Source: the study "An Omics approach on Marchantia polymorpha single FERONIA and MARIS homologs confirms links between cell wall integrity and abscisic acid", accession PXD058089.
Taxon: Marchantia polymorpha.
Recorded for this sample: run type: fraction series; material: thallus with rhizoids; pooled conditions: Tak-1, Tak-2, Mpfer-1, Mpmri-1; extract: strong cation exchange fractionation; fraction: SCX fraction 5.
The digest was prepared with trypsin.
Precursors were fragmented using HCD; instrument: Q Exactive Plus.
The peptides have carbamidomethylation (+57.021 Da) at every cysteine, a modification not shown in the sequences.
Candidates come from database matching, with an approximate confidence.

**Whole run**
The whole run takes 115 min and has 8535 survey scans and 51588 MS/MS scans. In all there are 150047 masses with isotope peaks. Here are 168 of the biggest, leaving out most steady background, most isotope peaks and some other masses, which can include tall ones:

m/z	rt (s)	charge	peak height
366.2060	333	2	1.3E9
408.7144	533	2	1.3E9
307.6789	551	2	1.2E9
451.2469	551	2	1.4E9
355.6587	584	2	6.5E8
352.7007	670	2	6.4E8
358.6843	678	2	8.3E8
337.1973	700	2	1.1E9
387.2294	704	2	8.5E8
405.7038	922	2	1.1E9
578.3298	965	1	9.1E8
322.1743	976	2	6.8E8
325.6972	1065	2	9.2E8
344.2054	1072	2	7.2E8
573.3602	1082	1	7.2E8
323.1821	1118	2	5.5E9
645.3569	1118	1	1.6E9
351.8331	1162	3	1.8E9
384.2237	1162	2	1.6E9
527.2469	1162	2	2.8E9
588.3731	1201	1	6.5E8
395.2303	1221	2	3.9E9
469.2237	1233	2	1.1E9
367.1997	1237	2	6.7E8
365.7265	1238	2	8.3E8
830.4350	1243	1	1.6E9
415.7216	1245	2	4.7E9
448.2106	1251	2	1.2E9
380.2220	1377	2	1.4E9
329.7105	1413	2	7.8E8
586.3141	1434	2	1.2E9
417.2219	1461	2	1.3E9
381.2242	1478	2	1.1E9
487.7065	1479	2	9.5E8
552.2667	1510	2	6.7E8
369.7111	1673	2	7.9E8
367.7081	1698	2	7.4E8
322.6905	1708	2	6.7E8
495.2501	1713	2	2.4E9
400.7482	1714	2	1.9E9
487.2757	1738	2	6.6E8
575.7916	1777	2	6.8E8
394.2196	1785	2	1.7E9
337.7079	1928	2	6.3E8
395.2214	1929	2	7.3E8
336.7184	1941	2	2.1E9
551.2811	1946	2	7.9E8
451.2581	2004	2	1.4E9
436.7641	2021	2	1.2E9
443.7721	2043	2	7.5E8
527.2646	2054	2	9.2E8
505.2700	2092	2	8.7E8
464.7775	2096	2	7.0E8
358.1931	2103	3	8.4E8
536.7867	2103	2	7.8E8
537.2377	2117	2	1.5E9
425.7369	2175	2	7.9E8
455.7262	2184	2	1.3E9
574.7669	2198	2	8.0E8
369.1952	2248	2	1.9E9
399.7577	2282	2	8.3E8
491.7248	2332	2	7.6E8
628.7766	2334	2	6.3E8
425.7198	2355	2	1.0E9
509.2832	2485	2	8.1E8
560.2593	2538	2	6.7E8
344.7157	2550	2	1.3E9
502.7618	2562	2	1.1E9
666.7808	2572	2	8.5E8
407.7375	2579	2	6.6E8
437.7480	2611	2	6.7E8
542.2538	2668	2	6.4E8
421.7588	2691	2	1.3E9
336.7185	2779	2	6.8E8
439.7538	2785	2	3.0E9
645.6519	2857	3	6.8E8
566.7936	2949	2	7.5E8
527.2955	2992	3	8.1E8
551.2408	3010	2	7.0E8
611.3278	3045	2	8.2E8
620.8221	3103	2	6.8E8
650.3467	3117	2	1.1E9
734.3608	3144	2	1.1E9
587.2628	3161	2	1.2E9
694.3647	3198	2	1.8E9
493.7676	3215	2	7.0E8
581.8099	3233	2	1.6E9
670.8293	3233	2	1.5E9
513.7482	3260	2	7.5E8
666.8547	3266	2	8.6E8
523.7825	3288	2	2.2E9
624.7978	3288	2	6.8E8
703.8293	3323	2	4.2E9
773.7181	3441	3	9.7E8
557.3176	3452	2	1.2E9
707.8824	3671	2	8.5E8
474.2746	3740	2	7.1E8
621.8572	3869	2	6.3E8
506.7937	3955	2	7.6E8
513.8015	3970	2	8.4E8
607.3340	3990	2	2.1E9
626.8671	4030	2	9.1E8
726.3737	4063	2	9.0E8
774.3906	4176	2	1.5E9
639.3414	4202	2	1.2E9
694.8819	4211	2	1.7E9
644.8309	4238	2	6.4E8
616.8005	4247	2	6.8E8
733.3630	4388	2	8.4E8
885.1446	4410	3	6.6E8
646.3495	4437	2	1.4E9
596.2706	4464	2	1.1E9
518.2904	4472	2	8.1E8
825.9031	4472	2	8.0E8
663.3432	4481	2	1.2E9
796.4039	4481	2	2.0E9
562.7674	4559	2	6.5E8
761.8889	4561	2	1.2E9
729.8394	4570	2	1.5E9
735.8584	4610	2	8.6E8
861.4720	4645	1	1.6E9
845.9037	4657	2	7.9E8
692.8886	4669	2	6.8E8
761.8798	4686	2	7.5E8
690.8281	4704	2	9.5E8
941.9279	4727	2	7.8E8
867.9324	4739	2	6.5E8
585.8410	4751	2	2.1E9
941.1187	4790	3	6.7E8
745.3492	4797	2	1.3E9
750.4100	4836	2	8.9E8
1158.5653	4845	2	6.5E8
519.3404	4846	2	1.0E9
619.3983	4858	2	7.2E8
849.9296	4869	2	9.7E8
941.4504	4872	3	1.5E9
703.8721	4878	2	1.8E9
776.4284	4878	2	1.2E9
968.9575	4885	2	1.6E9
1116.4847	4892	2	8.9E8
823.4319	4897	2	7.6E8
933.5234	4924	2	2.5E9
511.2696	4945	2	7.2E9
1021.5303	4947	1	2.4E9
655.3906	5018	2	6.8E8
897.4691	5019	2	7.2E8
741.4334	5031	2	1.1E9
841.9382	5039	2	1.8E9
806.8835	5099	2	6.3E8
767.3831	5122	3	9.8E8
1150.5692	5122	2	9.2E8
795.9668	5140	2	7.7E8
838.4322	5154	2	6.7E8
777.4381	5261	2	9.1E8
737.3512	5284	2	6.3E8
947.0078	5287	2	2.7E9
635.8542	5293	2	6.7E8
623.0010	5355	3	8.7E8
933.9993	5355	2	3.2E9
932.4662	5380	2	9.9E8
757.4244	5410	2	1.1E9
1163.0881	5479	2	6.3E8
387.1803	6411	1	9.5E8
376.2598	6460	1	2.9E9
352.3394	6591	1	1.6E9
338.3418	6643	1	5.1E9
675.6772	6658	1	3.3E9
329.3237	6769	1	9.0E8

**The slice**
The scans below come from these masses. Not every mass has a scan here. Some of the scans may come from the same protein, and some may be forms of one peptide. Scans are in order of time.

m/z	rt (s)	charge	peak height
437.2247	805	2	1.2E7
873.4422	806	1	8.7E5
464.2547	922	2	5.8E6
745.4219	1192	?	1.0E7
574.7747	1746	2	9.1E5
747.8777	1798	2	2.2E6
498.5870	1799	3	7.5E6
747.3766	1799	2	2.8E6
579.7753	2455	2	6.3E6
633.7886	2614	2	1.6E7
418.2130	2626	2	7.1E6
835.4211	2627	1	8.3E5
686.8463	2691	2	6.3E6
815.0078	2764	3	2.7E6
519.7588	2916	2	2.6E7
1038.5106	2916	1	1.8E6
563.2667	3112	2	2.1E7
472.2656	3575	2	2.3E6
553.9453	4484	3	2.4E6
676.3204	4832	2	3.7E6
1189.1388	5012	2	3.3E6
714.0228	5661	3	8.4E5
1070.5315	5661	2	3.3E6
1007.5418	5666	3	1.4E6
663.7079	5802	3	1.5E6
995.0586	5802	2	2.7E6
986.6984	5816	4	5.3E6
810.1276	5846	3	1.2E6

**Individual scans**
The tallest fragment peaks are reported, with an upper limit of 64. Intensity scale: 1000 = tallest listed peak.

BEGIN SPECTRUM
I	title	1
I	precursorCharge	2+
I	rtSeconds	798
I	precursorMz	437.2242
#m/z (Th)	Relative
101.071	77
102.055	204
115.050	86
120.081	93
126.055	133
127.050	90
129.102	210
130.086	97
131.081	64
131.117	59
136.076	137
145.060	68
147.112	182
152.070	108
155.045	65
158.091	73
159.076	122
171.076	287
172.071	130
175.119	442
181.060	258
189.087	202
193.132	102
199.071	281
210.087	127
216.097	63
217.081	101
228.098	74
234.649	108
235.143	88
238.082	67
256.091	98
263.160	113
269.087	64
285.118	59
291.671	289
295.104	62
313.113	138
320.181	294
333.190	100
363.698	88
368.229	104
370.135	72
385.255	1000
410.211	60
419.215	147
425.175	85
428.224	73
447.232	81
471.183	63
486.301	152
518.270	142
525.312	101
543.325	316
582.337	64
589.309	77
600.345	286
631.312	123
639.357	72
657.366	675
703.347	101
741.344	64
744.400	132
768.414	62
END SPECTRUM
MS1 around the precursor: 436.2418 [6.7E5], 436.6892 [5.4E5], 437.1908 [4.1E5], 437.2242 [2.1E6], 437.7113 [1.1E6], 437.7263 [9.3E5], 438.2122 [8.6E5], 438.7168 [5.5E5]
Peak labels: a1 (102.06) | int. GG (115.05) | int. SG-H2O (127.05) | int. GT-CO (131.08) | int. SG (145.06) | y1-NH3 (158.09) | int. GT (159.08) | int. GGG (172.07) | y1 (175.12) | a2 (189.09) | b2-H2O (199.07) | int. GGT (216.10) | b2 (217.08) | y4-H2O++ (234.65) | y4-NH3++ (235.14) | b3-H2O (256.09) | y5-H2O++ (263.16) | y6-H2O++ (291.67) | b4-H2O (313.11) | y7-H2O++ (320.18) | y8-H2O++ (363.70) | y3-NH3 (368.23) | b5-H2O (370.14) | y3 (385.26) | b6-H2O (471.18) | y4 (486.30) | y5-H2O (525.31) | y5 (543.33) | y6-H2O (582.34) | y6 (600.35) | y7-H2O (639.36) | y7 (657.37) | y8 (744.40)
Peptide candidates:
1. ESGGGTPLR | near certain
Source protein: GYF domain-containing protein (MARPO_0013s0059, A0A2R6XI92)

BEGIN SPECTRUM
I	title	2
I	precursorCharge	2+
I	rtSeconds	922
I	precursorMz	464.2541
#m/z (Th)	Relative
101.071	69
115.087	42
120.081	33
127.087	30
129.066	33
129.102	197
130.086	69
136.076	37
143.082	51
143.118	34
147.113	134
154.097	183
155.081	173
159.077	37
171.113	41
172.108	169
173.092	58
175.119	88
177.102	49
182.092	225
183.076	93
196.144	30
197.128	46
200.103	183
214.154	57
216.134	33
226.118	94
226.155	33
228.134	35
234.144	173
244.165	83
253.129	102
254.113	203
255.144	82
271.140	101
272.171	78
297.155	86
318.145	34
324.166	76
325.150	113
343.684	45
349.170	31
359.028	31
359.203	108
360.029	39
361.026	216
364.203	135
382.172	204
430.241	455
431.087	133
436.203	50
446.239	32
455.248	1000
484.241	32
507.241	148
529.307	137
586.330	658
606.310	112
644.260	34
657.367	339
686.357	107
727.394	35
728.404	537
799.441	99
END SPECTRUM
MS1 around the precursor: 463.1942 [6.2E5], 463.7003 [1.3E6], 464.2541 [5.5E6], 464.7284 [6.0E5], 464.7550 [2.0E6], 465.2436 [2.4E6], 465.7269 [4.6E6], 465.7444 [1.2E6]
Peak labels: a1 (101.07) | int. AA-CO (115.09) | int. AG (129.07) | int. AA (143.08) | int. VA-CO (143.12) | int. AS (159.08) | int. VA (171.11) | a2 (172.11) | y1 (175.12) | b2-H2O (182.09) | b2-NH3 (183.08) | b2 (200.10) | int. AGV (228.13) | b3-H2O (253.13) | b3-NH3 (254.11) | y2-NH3 (255.14) | b3 (271.14) | y2 (272.17) | b4-H2O (324.17) | b4-NH3 (325.15) | y3 (359.20) | b5-NH3 (382.17) | y4 (430.24) | precursor-H2O++ (455.25) | y5 (529.31) | y6 (586.33) | y7 (657.37) | y8 (728.40) | y9 (799.44)
Peptide candidates:
1. QAAAGVASPR | near certain
Source protein: GYF domain-containing protein (MARPO_0013s0059, A0A2R6XI92)

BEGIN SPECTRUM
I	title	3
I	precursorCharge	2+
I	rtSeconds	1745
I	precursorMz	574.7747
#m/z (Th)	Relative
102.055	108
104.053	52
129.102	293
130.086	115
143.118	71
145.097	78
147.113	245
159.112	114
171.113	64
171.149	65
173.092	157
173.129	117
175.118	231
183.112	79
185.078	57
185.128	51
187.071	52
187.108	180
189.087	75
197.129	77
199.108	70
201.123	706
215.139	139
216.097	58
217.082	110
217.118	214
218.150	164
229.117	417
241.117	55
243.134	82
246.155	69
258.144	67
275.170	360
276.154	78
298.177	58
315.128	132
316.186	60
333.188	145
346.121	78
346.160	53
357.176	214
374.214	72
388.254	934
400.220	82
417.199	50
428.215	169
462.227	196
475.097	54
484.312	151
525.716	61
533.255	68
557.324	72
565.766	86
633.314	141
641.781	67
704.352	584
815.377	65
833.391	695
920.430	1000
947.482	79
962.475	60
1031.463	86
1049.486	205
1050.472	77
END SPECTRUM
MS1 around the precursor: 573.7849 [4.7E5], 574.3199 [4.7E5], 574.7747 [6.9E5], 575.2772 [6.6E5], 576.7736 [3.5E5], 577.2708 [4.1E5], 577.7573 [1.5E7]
Peak labels: Imm-E (102.06) | y1 (175.12) | int. ES-CO (189.09) | a2 (201.12) | int. EL-CO (215.14) | int. ES (217.08) | b2 (229.12) | int. EL (243.13) | y2 (246.16) | y3 (333.19) | int. ESE (346.12) | y7++ (417.20) | y4 (462.23) | precursor-H2O++ (565.77) | y6 (704.35) | y7-H2O (815.38) | y7 (833.39) | y8 (920.43) | y9-H2O (1031.46) | y9 (1049.49)
Peptide candidates:
1. VESEELESAR | near certain
Source protein: GYF domain-containing protein (MARPO_0013s0059, A0A2R6XI92)

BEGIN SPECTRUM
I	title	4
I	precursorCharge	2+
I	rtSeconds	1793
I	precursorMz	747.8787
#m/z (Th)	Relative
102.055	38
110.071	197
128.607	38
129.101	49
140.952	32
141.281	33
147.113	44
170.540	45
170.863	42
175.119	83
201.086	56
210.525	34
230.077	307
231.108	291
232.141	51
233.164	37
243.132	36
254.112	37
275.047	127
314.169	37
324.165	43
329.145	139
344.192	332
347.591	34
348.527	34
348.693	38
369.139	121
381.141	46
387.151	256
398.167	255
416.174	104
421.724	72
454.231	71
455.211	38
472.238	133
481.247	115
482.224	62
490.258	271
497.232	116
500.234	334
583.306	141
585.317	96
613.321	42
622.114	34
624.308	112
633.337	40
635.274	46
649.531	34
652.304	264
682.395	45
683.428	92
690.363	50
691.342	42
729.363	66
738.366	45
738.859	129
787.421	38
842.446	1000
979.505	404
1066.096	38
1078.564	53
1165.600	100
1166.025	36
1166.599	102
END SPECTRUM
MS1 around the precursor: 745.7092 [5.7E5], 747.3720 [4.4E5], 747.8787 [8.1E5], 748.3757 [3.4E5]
Peak labels: Imm-H (110.07) | y1 (175.12) | b2 (230.08) | y2 (232.14) | int. SVH (324.17) | b3 (329.15) | b4-H2O (398.17) | b4 (416.17) | y8++ (421.72) | y9-H2O++ (481.25) | y9++ (490.26) | b5-H2O (497.23) | y11++ (583.31) | a6 (624.31) | b6-NH3 (635.27) | b6 (652.30) | precursor-H2O++ (738.37) | precursor-NH3++ (738.86) | y8 (842.45) | y9 (979.51) | y10 (1078.56) | y11 (1165.60) | y11 isotope (1166.60)
Peptide candidates:
1. DNVSVHPTQNAVGR with an M+1 precursor | near certain
Source protein: TBC1 domain family member 15 (Mp_6g20270, A0AAF6BU42)

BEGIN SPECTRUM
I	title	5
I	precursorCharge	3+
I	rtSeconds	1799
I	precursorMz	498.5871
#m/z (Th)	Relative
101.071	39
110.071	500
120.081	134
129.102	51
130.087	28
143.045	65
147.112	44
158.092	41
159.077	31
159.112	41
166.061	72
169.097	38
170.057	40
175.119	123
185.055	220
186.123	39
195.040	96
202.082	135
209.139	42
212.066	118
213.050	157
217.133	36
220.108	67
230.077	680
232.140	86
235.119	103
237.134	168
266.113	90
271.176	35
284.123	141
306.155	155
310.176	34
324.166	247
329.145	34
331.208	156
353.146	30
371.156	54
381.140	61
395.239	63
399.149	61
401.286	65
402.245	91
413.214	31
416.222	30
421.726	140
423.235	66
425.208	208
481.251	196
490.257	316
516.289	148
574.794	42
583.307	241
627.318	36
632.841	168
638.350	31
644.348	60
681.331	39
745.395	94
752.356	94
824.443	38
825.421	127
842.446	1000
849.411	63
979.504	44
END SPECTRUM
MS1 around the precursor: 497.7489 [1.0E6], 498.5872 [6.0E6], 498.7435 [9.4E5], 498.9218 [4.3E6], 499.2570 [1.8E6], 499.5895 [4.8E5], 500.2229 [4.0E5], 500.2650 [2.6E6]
Peak labels: Imm-Q (101.07) | Imm-H (110.07) | y1-NH3 (158.09) | y1 (175.12) | a2 (202.08) | int. VH-CO (209.14) | b2-H2O (212.07) | b2-NH3 (213.05) | b2 (230.08) | y2 (232.14) | int. HP (235.12) | int. VH (237.13) | int. SVH-H2O (306.16) | int. SVH (324.17) | b3 (329.15) | y3 (331.21) | b4-NH3 (399.15) | y4 (402.25) | y8-NH3++ (413.21) | y8++ (421.73) | int. VSVH (423.24) | y9-H2O++ (481.25) | y9++ (490.26) | y5 (516.29) | y11-NH3++ (574.79) | y11++ (583.31) | y6-NH3 (627.32) | y12++ (632.84) | y6 (644.35) | y7 (745.40) | y8-H2O (824.44) | y8-NH3 (825.42) | y8 (842.45) | y9 (979.50)
Peptide candidates:
1. DNVSVHPTQNAVGR | near certain
Source protein: TBC1 domain family member 15 (Mp_6g20270, A0AAF6BU42)

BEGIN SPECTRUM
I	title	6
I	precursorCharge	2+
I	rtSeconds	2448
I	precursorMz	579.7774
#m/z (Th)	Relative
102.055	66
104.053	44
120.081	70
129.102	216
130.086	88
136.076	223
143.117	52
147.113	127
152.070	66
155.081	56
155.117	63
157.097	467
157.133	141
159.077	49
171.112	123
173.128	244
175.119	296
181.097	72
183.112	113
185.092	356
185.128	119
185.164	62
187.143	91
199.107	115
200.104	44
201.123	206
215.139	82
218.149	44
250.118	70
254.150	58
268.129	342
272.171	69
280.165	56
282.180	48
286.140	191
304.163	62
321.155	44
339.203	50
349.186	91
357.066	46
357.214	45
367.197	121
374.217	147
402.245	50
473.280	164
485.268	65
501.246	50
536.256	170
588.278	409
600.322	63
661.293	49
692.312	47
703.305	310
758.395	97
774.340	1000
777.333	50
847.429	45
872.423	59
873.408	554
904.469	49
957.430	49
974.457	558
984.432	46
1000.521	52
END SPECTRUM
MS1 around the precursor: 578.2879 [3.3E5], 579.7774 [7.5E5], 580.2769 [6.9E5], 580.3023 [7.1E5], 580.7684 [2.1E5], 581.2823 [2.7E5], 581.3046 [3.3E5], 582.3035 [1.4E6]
Peak labels: Imm-Y (136.08) | int. VA-CO (143.12) | a2 (157.10) | int. VA (171.11) | int. TV-CO (173.13) | y1 (175.12) | int. PT-H2O (181.10) | int. TV-H2O (183.11) | b2 (185.09) | int. PT (199.11) | int. TV (201.12) | b3-H2O (268.13) | b3 (286.14) | y2-NH3 (321.16) | b4-H2O (367.20) | y3 (501.25) | y9++ (536.26) | y4 (588.28) | y5 (703.31) | y6 (774.34) | y7 (873.41) | y8-NH3 (957.43) | y8 (974.46) | b9 (984.43)
Peptide candidates:
1. SPTVADSYYR | near certain
Source protein: TBC1 domain family member 15 (Mp_6g20270, A0AAF6BU42)

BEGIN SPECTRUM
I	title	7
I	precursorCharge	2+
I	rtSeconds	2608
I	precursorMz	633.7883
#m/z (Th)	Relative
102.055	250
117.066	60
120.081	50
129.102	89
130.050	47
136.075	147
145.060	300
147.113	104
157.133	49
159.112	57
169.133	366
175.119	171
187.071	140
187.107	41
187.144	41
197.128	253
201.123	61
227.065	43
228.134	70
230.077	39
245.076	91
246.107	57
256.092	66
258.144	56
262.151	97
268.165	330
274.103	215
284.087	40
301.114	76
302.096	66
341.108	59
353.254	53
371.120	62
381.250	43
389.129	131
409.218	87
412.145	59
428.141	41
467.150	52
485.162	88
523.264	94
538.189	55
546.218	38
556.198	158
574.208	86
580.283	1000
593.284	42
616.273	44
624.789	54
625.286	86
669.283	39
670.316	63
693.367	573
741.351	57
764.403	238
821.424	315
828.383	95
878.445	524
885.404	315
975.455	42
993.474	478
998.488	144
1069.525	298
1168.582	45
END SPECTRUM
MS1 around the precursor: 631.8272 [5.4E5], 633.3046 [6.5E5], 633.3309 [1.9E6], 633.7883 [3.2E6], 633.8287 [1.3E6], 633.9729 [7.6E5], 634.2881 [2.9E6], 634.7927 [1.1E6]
Peak labels: Imm-E (102.06) | a2 (117.07) | Imm-F (120.08) | b2 (145.06) | y1 (175.12) | int. GE (187.07) | int. ED-H2O (227.07) | int. DGG (230.08) | int. ED (245.08) | a3 (246.11) | b3-H2O (256.09) | y2 (262.15) | b3 (274.10) | int. GED-H2O (284.09) | int. DGGA (301.11) | int. GED (302.10) | b4-H2O (371.12) | b4 (389.13) | y3 (409.22) | b5-H2O (428.14) | b6-H2O (485.16) | y4 (523.26) | a7 (546.22) | b7-H2O (556.20) | b7 (574.21) | y5 (580.28) | b8-H2O (669.28) | y6 (693.37) | y7 (764.40) | y8 (821.42) | y9 (878.45) | y10-H2O (975.46) | y10 (993.47)
Peptide candidates:
1. SGEDGGAIGNFSR | near certain
Source protein: GYF domain-containing protein (MARPO_0013s0059, A0A2R6XI92)
Apparently also in the isolation window: PVALGSAASSSYR (2+), giving b2 (197.13) | b3 (268.17) | b4 (381.25) | y6 (670.32) | y7 (741.35) | y8 (828.38) | y9 (885.40) | y10 (998.49) | y11 (1069.53)

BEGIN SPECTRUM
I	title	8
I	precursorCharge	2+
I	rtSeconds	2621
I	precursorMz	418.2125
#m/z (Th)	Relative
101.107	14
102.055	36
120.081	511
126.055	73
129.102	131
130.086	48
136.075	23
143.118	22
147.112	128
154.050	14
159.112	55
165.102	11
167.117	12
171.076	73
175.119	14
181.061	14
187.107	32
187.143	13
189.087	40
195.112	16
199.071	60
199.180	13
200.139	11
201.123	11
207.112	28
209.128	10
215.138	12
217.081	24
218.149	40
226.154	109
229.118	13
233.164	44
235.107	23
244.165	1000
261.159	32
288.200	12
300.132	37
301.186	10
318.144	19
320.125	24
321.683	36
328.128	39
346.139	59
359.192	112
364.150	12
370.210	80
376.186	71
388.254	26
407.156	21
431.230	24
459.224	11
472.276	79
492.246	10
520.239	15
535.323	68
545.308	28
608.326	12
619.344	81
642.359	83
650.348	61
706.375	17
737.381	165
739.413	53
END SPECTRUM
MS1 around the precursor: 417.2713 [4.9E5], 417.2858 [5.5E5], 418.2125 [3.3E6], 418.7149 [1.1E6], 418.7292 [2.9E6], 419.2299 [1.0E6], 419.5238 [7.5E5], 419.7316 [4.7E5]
Peak labels: Imm-K (101.11) | a1 (102.06) | Imm-F (120.08) | y1-H2O (129.10) | y1-NH3 (130.09) | y1 (147.11) | a2 (189.09) | b2-H2O (199.07) | int. LD-CO (201.12) | int. SF-CO (207.11) | b2 (217.08) | y2-H2O (226.15) | int. LD (229.12) | int. FL-CO (233.16) | int. SF (235.11) | y2 (244.17) | int. FL (261.16) | b3-H2O (346.14) | y3 (359.19) | b3 (364.15) | int. FLD (376.19) | b4-H2O (459.22) | y4 (472.28) | y5 (619.34) | y6 (706.38)
Peptide candidates:
1. ESFLDPK | near certain
Source protein: GYF domain-containing protein (MARPO_0013s0059, A0A2R6XI92)
Apparently also in the isolation window: VSDFGLAK (2+), giving b2 (187.11) | y2 (218.15) | y4 (388.25) | y5 (535.32) | y6 (650.35) | y7 (737.38)

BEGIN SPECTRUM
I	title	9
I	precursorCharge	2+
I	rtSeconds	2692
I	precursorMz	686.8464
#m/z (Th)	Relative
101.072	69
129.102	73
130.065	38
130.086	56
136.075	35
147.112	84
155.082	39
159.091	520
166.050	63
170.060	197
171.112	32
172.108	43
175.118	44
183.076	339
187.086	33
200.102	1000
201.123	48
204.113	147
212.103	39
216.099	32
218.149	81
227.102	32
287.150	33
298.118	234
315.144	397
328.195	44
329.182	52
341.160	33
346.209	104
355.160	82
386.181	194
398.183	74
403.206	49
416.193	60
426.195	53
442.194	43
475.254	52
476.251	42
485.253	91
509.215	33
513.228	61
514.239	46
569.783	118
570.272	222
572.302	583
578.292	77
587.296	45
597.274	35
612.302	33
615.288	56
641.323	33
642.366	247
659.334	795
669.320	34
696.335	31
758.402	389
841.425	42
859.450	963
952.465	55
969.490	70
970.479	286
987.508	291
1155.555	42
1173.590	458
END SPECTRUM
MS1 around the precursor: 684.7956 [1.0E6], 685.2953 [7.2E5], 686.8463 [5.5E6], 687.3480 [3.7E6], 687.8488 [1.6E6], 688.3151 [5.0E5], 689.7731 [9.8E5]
Peak labels: Imm-Q (101.07) | y1-H2O (129.10) | y1-NH3 (130.09) | y1 (147.11) | Imm-W (159.09) | a2 (172.11) | b2-NH3 (183.08) | b2 (200.10) | y2-NH3 (201.12) | y2 (218.15) | int. PE (227.10) | int. QW-CO (287.15) | int. QW (315.14) | y3-H2O (328.20) | y3-NH3 (329.18) | y3 (346.21) | int. PEQ (355.16) | b3 (386.18) | int. WQT-H2O (398.18) | int. WQT (416.19) | int. PEQA (426.20) | int. SPEQ (442.19) | y4 (475.25) | y9-H2O++ (485.25) | b4 (514.24) | y5 (572.30) | y10-H2O++ (578.29) | y10++ (587.30) | b5-H2O (597.27) | b5 (615.29) | y6-H2O (641.32) | y6 (659.33) | y7 (758.40) | y8 (859.45) | y9-H2O (969.49) | y9-NH3 (970.48) | y9 (987.51) | y10 (1173.59)
Peptide candidates:
1. AQWQTVSPEQAK | near certain
Source protein: TBC1 domain family member 15 (Mp_6g20270, A0AAF6BU42)

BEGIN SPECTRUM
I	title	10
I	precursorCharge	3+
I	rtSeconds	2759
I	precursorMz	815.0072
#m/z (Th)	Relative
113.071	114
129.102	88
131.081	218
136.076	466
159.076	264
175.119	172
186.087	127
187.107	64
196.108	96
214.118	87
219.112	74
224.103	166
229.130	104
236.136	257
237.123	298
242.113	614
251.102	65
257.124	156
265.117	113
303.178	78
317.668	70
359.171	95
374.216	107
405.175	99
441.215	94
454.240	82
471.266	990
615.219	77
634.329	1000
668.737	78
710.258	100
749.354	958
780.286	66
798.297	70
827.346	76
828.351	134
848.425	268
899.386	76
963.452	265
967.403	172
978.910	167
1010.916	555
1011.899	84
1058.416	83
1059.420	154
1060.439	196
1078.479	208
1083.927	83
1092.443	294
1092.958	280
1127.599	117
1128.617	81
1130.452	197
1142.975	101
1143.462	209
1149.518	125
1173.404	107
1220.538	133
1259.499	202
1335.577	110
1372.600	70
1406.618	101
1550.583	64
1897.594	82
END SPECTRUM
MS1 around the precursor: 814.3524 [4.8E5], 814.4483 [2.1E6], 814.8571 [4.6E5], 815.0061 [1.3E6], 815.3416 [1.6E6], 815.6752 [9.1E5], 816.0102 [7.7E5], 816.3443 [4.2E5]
Peak labels: a2 (131.08) | Imm-Y (136.08) | b2 (159.08) | y1 (175.12) | y2-NH3 (229.13) | y5++ (236.14) | int. TY-CO (237.12) | b3-H2O (242.11) | int. YS (251.10) | int. TY (265.12) | y3 (303.18) | y6++ (317.67) | y4 (374.22) | b4-H2O (405.18) | y5-NH3 (454.24) | y5 (471.27) | y6 (634.33) | y7 (749.35) | b15++ (798.30) | y16-NH3++ (828.35) | y8 (848.43) | y9 (963.45) | y18++ (967.40) | y19++ (1010.92) | y10 (1078.48) | y20-NH3++ (1083.93) | y20++ (1092.44) | y21++ (1142.98) | y11 (1149.52) | y12 (1220.54) | y13 (1335.58) | y14 (1406.62)
Peptide candidates:
1. GTTYSNM[Oxidation]EHADAADDVDYPAGAR | near certain
Source protein: TBC1 domain family member 15 (Mp_6g20270, A0AAF6BU42)

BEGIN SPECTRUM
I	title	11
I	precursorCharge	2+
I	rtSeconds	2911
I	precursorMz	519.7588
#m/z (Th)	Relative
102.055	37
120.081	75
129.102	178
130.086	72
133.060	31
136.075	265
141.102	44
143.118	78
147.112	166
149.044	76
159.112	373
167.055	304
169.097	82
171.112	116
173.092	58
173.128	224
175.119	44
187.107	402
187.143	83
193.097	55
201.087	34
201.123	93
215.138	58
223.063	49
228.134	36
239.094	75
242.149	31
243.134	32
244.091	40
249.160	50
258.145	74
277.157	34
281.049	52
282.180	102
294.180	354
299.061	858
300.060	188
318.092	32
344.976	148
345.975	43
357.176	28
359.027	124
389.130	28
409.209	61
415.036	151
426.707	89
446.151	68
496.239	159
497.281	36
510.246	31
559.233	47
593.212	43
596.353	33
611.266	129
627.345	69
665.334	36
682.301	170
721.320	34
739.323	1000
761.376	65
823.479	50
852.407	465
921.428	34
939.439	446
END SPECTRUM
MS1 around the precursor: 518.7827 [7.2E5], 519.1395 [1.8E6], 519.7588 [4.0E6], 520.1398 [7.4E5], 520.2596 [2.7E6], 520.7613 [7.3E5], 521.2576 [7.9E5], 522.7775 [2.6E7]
Peak labels: Imm-F (120.08) | y1-H2O (129.10) | y1-NH3 (130.09) | int. LG-CO (143.12) | y1 (147.11) | a2 (159.11) | b2-H2O (169.10) | int. LG (171.11) | int. SL-CO (173.13) | b2 (187.11) | int. SL (201.12) | int. LGA (242.15) | int. GAD (244.09) | int. SLG (258.15) | y2-NH3 (277.16) | b3-H2O (282.18) | y2 (294.18) | int. DSD (318.09) | int. LGAD (357.18) | int. ADSD (389.13) | y3 (409.21) | y8++ (426.71) | y4 (496.24) | y5 (611.27) | y6 (682.30) | y7-H2O (721.32) | y7 (739.32) | y8 (852.41) | y9-H2O (921.43) | y9 (939.44)
Peptide candidates:
1. VSLGADSDFK | near certain
Source protein: GYF domain-containing protein (MARPO_0013s0059, A0A2R6XI92)

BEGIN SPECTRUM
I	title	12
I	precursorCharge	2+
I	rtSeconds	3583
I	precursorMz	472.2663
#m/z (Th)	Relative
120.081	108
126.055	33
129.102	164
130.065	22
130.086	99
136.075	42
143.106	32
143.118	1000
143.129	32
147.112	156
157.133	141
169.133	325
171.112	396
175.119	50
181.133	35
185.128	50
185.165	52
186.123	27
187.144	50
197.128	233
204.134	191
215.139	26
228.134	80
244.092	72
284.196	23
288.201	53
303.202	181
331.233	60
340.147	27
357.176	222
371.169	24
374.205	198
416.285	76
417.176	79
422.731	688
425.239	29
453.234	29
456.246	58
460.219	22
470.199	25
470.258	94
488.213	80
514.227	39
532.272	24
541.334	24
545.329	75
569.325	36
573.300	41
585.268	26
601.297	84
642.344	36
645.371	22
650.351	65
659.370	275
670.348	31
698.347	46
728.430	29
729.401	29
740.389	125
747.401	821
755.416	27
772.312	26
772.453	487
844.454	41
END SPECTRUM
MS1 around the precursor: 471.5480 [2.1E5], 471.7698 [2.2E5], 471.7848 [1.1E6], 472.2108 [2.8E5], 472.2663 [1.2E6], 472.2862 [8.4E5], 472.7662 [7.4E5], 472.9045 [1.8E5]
Peak labels: Imm-F (120.08) | y1-H2O (129.10) | y1-NH3 (130.09) | y1 (147.11) | a2 (169.13) | b2 (197.13) | y3 (331.23) | y7++ (374.21) | int. PGFD (417.18) | y8++ (422.73) | int. PGFDA (488.21) | int. PPGFD (514.23) | int. PPGFDA (585.27) | int. PGFDAL (601.30) | y6 (650.35) | y7 (747.40) | y8 (844.45)
Peptide candidates:
1. VPPGFDALK | near certain
Source protein: GYF domain-containing protein (MARPO_0013s0059, A0A2R6XI92)
Apparently also in the isolation window: AVLNELVGK (2+), giving b2 (171.11) | y2 (204.13) | b3 (284.20) | y3 (303.20) | y4 (416.29) | y5 (545.33) | y6 (659.37) | y7 (772.45)

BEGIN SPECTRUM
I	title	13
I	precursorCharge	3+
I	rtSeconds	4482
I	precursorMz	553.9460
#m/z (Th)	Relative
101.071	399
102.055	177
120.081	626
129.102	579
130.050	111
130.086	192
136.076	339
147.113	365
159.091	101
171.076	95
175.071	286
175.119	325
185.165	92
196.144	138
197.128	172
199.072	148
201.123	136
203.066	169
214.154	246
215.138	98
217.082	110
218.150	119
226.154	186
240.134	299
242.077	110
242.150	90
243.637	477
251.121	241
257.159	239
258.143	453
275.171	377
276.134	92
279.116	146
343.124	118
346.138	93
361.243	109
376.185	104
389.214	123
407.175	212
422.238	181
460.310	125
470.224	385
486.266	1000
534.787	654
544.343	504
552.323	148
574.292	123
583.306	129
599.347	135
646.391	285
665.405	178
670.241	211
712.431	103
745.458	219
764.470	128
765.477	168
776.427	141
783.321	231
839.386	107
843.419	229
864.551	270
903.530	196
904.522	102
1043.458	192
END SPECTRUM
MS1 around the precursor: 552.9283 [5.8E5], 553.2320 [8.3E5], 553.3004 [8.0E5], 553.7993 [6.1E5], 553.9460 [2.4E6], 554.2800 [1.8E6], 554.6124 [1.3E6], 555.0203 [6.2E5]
Peak labels: a1 (102.06) | Imm-F (120.08) | y1 (175.12) | b2-H2O (199.07) | b2 (217.08) | y4++ (243.64) | b3-H2O (346.14) | int. FLD (376.19) | y3 (389.21) | int. DPKE (470.22) | y4 (486.27) | y9++ (534.79) | int. PKEDI (583.31) | y5 (599.35) | y7 (843.42) | b9-H2O (1043.46)
Peptide candidates:
1. ESFLDPKEDIPVDR | near certain
Source protein: GYF domain-containing protein (MARPO_0013s0059, A0A2R6XI92)

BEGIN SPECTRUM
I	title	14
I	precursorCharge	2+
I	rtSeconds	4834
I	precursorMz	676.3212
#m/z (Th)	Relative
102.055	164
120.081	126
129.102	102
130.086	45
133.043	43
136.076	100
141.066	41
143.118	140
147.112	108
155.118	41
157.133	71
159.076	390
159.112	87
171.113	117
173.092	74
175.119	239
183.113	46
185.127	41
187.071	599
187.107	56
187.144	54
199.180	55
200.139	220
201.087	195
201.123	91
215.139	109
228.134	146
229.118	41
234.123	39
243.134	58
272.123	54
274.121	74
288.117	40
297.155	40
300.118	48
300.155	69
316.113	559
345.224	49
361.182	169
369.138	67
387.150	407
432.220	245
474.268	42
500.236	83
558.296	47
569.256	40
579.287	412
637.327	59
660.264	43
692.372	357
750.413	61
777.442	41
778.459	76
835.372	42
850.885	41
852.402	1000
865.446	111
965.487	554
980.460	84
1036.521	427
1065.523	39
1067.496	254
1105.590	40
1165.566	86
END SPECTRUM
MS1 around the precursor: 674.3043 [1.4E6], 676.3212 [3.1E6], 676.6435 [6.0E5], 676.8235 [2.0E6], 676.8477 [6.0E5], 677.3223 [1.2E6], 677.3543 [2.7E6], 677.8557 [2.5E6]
Peak labels: Imm-E (102.06) | Imm-F (120.08) | Imm-C(cam) (133.04) | int. AL-CO (157.13) | a2 (159.08) | int. AE-CO (173.09) | y1 (175.12) | int. AL (185.13) | b2 (187.07) | int. AE (201.09) | int. AEA (272.12) | int. LC (274.12) | a3 (288.12) | b3 (316.11) | y3 (361.18) | b4-H2O (369.14) | b4 (387.15) | y4 (432.22) | b5 (500.24) | y5 (579.29) | b6 (660.26) | y6 (692.37) | y7-NH3 (835.37) | y7 (852.40) | y8 (965.49) | y9 (1036.52) | y10 (1165.57)
Peptide candidates:
1. DAEALCLFAGER | near certain
Source protein: TBC1 domain family member 15 (Mp_6g20270, A0AAF6BU42)

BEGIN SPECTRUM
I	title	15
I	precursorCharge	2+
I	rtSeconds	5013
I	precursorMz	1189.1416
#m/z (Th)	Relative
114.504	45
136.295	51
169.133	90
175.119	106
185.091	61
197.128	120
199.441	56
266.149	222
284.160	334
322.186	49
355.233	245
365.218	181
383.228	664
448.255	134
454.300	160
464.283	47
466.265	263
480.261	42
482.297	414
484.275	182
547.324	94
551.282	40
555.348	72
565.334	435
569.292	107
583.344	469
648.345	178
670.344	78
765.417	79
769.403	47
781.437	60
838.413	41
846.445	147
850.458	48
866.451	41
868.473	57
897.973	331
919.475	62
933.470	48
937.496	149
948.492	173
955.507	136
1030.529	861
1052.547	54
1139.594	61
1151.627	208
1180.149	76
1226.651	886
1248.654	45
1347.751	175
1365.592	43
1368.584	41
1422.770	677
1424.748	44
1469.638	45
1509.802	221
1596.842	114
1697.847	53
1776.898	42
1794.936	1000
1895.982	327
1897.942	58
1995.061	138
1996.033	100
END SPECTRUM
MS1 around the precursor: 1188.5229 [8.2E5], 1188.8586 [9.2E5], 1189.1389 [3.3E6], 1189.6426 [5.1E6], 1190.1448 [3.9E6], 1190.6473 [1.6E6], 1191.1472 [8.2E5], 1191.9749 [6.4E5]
Peak labels: a2 (169.13) | y1 (175.12) | int. PS (185.09) | b2 (197.13) | b3-H2O (266.15) | b3 (284.16) | y2 (322.19) | a4 (355.23) | b4-H2O (365.22) | b4 (383.23) | a5 (454.30) | b5-H2O (464.28) | b5 (482.30) | int. PSVVT (484.28) | int. PSPTPA (551.28) | a6 (555.35) | b6-H2O (565.33) | int. PTSSPV (569.29) | b6 (583.34) | y6 (648.35) | b8 (781.44) | y8 (846.45) | b9-H2O (850.46) | b9 (868.47) | y18++ (897.97) | y9 (933.47) | b10-H2O (937.50) | y19++ (948.49) | b10 (955.51) | y10 (1030.53) | b12 (1151.63) | y12 (1226.65) | b14 (1347.75) | y14 (1422.77) | y15 (1509.80) | y16 (1596.84) | y18 (1794.94) | y19 (1895.98) | y20 (1995.06)
Peptide candidates:
1. VPSVVTPTSSPVPVPSPTPASAFR | near certain
Source protein: GYF domain-containing protein (MARPO_0013s0059, A0A2R6XI92)

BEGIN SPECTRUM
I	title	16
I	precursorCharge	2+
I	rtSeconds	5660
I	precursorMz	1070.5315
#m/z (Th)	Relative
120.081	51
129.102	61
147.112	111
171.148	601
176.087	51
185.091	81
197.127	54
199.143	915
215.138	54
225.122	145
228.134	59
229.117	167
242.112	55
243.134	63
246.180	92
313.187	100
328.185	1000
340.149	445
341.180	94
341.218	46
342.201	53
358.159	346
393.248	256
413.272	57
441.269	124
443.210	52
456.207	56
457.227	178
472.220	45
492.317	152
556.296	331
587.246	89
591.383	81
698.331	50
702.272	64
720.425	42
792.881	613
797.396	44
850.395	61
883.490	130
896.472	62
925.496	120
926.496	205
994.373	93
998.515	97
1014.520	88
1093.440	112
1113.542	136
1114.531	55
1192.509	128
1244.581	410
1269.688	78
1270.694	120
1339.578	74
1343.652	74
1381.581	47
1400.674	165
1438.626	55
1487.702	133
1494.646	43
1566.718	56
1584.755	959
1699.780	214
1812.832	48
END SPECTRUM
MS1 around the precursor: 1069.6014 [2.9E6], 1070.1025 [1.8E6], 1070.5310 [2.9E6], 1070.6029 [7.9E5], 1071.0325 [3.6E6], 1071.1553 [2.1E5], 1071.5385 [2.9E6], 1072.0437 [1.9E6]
Peak labels: Imm-F (120.08) | y1-H2O (129.10) | y1 (147.11) | a2 (171.15) | int. PS (185.09) | b2 (199.14) | int. EL-CO (215.14) | int. EL-H2O (225.12) | int. VE (229.12) | int. PSG (242.11) | int. EL (243.13) | y2 (246.18) | b3 (328.19) | int. ELD-H2O (340.15) | int. PSGV (341.18) | int. VEL (342.20) | int. ELD (358.16) | y3 (393.25) | a4 (413.27) | b4 (441.27) | int. VELD (457.23) | int. PSGVM (472.22) | y4 (492.32) | b5 (556.30) | int. PSGVMD (587.25) | y5 (591.38) | y6 (720.43) | y14++ (792.88) | b8 (797.40) | y15++ (850.40) | y7 (883.49) | b9 (896.47) | y8 (998.52) | y9 (1113.54) | y10 (1244.58) | y11 (1343.65) | y12 (1400.67) | y13 (1487.70) | y14 (1584.76) | y15 (1699.78)
Peptide candidates:
1. VVELDPSGVMDDYEVVFVK | near certain
Source protein: TBC1 domain family member 15 (Mp_6g20270, A0AAF6BU42)

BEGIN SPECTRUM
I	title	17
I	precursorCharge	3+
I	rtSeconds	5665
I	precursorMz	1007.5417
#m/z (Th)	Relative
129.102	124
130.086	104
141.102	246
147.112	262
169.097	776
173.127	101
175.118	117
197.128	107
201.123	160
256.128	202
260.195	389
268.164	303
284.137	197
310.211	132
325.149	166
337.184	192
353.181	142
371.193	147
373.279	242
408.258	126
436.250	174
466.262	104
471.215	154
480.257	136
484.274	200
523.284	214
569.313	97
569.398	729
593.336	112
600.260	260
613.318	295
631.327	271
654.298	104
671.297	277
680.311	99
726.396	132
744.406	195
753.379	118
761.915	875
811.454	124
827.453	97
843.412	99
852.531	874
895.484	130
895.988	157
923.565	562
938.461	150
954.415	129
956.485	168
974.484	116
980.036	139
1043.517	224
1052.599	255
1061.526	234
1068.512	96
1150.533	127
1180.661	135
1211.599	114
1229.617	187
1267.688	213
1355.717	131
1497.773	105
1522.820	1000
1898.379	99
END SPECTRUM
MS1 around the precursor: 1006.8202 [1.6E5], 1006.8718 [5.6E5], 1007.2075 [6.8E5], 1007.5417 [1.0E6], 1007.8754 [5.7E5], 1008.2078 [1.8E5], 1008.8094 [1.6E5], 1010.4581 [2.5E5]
Peak labels: y1-H2O (129.10) | y1-NH3 (130.09) | int. PA-CO (141.10) | y1 (147.11) | int. PA (169.10) | a2 (173.13) | int. VP (197.13) | b2 (201.12) | int. SPA (256.13) | y2 (260.20) | int. PAV (268.16) | int. PW (284.14) | int. PVI (310.21) | int. PAPA (337.18) | int. SPAP (353.18) | b4-H2O (371.19) | y3 (373.28) | int. PAPAV (436.25) | int. PASSQ (471.22) | int. PWPV (480.26) | b5-H2O (484.27) | int. PAVPAS (523.28) | y5 (569.40) | int. PWPVI (593.34) | int. PASSQE (600.26) | b6-H2O (613.32) | b6 (631.33) | b7-H2O (726.40) | b7 (744.41) | y14++ (761.92) | y15++ (811.45) | b8-H2O (827.45) | y7 (852.53) | y17++ (895.48) | y17++ isotope (895.99) | y8 (923.57) | b9-H2O (956.49) | b9 (974.48) | b10-H2O (1043.52) | y9 (1052.60) | b10 (1061.53) | y10 (1180.66) | b12-H2O (1211.60) | b12 (1229.62) | y11 (1267.69) | y14 (1522.82)
Peptide candidates:
1. SLTSLELTESPAPAVPASSQEAPWPVILK with an M+2 precursor | near certain
Source protein: TBC1 domain family member 15 (Mp_6g20270, A0AAF6BU42)

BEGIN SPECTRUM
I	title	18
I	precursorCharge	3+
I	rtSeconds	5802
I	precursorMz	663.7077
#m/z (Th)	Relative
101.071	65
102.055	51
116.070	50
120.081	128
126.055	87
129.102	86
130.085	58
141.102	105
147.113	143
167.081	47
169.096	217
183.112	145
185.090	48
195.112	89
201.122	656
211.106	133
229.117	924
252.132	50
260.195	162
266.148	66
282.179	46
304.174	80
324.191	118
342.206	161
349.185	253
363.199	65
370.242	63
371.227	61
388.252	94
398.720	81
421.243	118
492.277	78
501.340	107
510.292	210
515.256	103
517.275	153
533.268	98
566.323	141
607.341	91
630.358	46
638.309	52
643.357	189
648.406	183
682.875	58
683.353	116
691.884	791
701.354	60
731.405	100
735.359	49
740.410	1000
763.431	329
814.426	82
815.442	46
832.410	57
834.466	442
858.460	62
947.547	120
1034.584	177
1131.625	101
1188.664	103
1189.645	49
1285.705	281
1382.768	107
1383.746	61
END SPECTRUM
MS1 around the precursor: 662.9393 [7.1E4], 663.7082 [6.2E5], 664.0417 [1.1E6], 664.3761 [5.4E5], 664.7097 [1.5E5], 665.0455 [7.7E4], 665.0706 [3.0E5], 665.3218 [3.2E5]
Peak labels: Imm-Q (101.07) | a1 (102.06) | Imm-F (120.08) | y1-H2O (129.10) | y1-NH3 (130.09) | int. PA-CO (141.10) | y1 (147.11) | int. PS-H2O (167.08) | int. PA (169.10) | int. PS (185.09) | int. PP (195.11) | a2 (201.12) | b2-H2O (211.11) | b2 (229.12) | int. PPG (252.13) | y2 (260.20) | int. PAP (266.15) | int. LPA (282.18) | b3-H2O (324.19) | b3 (342.21) | int. PPPG (349.19) | int. PAPP (363.20) | y3-H2O (370.24) | y3-NH3 (371.23) | y3 (388.25) | b4-H2O (421.24) | b5-H2O (492.28) | y4 (501.34) | b5 (510.29) | int. PAPPPG (517.28) | int. PPPGPS (533.27) | y10++ (566.32) | b6 (607.34) | y12++ (643.36) | y5 (648.41) | y13-H2O++ (682.88) | y13++ (691.88) | y14-H2O++ (731.41) | y14++ (740.41) | y6 (763.43) | y16-H2O++ (815.44) | y7 (834.47) | b9 (858.46) | y8 (947.55) | y9 (1034.58) | y10 (1131.63) | y11 (1188.66) | y12 (1285.71) | y13 (1382.77)
Peptide candidates:
1. EVLPAPPPGPSLADFLQLK | near certain
Source protein: GYF domain-containing protein (MARPO_0013s0059, A0A2R6XI92)

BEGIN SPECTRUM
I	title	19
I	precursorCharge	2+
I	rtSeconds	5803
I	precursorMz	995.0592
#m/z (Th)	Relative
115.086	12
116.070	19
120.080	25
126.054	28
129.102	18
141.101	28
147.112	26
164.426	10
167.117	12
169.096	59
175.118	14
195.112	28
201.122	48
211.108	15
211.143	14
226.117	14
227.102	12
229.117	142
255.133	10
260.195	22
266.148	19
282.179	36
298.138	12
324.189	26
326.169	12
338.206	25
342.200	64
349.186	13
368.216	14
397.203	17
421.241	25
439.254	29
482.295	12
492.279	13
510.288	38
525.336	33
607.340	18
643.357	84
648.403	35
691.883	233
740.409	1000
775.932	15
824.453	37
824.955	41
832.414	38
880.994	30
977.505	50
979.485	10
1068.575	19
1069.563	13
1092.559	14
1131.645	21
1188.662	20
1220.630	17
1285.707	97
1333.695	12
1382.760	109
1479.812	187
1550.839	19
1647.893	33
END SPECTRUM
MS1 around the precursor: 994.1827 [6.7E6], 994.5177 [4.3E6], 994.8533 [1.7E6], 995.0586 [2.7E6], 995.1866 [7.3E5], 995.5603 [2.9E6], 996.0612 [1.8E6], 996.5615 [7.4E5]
Same neutral mass as scan 18, at another charge and at about the same time. The peaks in common include that scan's y2, y5, y11, y12, y12++, y13, y13++ and y14++.
Peak labels: Imm-F (120.08) | y1-H2O (129.10) | int. PA-CO (141.10) | y1 (147.11) | int. PP-CO (167.12) | int. PA (169.10) | int. PP (195.11) | a2 (201.12) | b2-H2O (211.11) | int. LP (211.14) | b2 (229.12) | y2 (260.20) | int. PAP (266.15) | int. LPA (282.18) | b3-H2O (324.19) | b3 (342.20) | int. PPPG (349.19) | b4-H2O (421.24) | b4 (439.25) | a5 (482.30) | b5-H2O (492.28) | b5 (510.29) | b6 (607.34) | y12++ (643.36) | y5 (648.40) | y13++ (691.88) | y14++ (740.41) | y15++ (775.93) | y16++ (824.45) | y16++ isotope (824.96) | y17++ (880.99) | y11 (1188.66) | y12 (1285.71) | y13 (1382.76) | y14 (1479.81) | y15 (1550.84) | y16 (1647.89)
Peptide candidates:
1. EVLPAPPPGPSLADFLQLK | near certain
Source protein: GYF domain-containing protein (MARPO_0013s0059, A0A2R6XI92)

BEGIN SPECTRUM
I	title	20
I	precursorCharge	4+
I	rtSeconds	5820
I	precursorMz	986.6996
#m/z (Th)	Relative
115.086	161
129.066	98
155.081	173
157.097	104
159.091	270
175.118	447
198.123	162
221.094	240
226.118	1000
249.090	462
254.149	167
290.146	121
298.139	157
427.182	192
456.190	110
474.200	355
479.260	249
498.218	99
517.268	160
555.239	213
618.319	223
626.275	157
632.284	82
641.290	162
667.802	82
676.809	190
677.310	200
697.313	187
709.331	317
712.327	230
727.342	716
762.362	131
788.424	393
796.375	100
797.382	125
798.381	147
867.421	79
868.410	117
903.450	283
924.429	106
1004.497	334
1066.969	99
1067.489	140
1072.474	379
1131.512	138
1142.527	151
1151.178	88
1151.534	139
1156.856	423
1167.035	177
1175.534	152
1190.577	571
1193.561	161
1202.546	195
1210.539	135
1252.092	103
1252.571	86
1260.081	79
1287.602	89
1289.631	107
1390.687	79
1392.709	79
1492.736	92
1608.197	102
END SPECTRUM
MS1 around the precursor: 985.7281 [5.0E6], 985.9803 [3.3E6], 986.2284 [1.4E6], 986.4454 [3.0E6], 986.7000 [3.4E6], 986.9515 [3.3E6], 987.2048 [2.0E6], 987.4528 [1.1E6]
Peak labels: none made
Peptide candidates: unknown

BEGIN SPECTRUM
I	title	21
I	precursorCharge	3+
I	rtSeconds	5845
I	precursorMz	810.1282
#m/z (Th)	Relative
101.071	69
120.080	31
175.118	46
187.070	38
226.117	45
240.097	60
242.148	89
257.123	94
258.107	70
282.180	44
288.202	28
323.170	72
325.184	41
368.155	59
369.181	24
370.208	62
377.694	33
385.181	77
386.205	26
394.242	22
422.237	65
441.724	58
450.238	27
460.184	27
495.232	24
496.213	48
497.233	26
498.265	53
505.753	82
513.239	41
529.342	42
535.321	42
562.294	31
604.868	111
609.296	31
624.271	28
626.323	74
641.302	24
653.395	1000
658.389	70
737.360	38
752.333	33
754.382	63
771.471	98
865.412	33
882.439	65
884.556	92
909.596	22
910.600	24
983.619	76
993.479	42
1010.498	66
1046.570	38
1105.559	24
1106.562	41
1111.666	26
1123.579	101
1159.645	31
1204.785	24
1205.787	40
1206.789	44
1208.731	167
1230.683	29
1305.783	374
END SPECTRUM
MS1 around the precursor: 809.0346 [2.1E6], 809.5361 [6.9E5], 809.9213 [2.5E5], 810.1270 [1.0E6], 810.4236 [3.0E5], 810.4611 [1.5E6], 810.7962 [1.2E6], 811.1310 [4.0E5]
Peak labels: Imm-Q (101.07) | y1 (175.12) | int. PQ (226.12) | int. EQ-H2O (240.10) | b2 (242.15) | int. QQ (257.12) | int. EQ (258.11) | y2 (288.20) | int. PPQ (323.17) | int. PQV (325.18) | b3 (370.21) | int. QQQ (385.18) | int. PPQV (422.24) | b4 (498.27) | int. QQQQ (513.24) | y4 (529.34) | int. PPQVL (535.32) | y10++ (604.87) | b5-NH3 (609.30) | b5 (626.32) | y11++ (653.40) | y5 (658.39) | b6-NH3 (737.36) | b6 (754.38) | y6 (771.47) | b7-NH3 (865.41) | b7 (882.44) | y7 (884.56) | y8 (983.62) | b8-NH3 (993.48) | b8 (1010.50) | b9-H2O (1105.56) | b9-NH3 (1106.56) | y9 (1111.67) | b9 (1123.58) | y10 (1208.73) | y11 (1305.78)
Peptide candidates:
1. LQQQQQQQLPPQVLLEQLLR | near certain
Source protein: GYF domain-containing protein (MARPO_0013s0059, A0A2R6XI92)

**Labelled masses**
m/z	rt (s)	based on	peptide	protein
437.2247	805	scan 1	ESGGGTPLR	GYF domain-containing protein (A0A2R6XI92)
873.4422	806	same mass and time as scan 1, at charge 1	ESGGGTPLR	GYF domain-containing protein (A0A2R6XI92)
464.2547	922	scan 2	QAAAGVASPR	GYF domain-containing protein (A0A2R6XI92)
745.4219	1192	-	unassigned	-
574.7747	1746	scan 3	VESEELESAR	GYF domain-containing protein (A0A2R6XI92)
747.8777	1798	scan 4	DNVSVHPTQNAVGR with an M+1 precursor	TBC1 domain family member 15 (A0AAF6BU42)
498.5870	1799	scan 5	DNVSVHPTQNAVGR	TBC1 domain family member 15 (A0AAF6BU42)
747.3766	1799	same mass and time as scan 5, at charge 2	DNVSVHPTQNAVGR	TBC1 domain family member 15 (A0AAF6BU42)
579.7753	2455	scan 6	SPTVADSYYR	TBC1 domain family member 15 (A0AAF6BU42)
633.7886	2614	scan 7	SGEDGGAIGNFSR	GYF domain-containing protein (A0A2R6XI92)
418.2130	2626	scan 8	ESFLDPK	GYF domain-containing protein (A0A2R6XI92)
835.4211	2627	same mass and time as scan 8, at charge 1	ESFLDPK	GYF domain-containing protein (A0A2R6XI92)
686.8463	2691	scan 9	AQWQTVSPEQAK	TBC1 domain family member 15 (A0AAF6BU42)
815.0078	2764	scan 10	GTTYSNM[Oxidation]EHADAADDVDYPAGAR	TBC1 domain family member 15 (A0AAF6BU42)
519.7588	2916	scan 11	VSLGADSDFK	GYF domain-containing protein (A0A2R6XI92)
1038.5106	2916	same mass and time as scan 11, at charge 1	VSLGADSDFK	GYF domain-containing protein (A0A2R6XI92)
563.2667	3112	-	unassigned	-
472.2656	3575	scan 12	VPPGFDALK	GYF domain-containing protein (A0A2R6XI92)
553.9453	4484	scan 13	ESFLDPKEDIPVDR	GYF domain-containing protein (A0A2R6XI92)
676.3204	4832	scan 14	DAEALCLFAGER	TBC1 domain family member 15 (A0AAF6BU42)
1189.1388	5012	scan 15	VPSVVTPTSSPVPVPSPTPASAFR	GYF domain-containing protein (A0A2R6XI92)
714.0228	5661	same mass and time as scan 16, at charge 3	VVELDPSGVMDDYEVVFVK	TBC1 domain family member 15 (A0AAF6BU42)
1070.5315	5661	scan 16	VVELDPSGVMDDYEVVFVK	TBC1 domain family member 15 (A0AAF6BU42)
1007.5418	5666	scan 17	SLTSLELTESPAPAVPASSQEAPWPVILK with an M+2 precursor	TBC1 domain family member 15 (A0AAF6BU42)
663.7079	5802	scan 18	EVLPAPPPGPSLADFLQLK	GYF domain-containing protein (A0A2R6XI92)
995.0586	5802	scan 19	EVLPAPPPGPSLADFLQLK	GYF domain-containing protein (A0A2R6XI92)
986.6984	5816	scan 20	unassigned	-
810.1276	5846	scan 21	LQQQQQQQLPPQVLLEQLLR	GYF domain-containing protein (A0A2R6XI92)

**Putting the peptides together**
- Scans 1, 2, 3, 7, 8, 11, 12, 13, 15, 18, 19 and 21: 11 peptides of GYF domain-containing protein (MARPO_0013s0059, A0A2R6XI92). These scans cover residues 11-19, 38-47, 558-570, 778-786, 866-879, 905-914, 1116-1135, 1770-1788 and 1950-1983 of its 2195 residues.
- Scans 4, 5, 6, 9, 10, 14, 16 and 17: 7 peptides of TBC1 domain family member 15 (Mp_6g20270, A0AAF6BU42). These scans cover residues 10-32, 56-88, 224-252, 259-268, 499-510 and 719-730 of its 753 residues.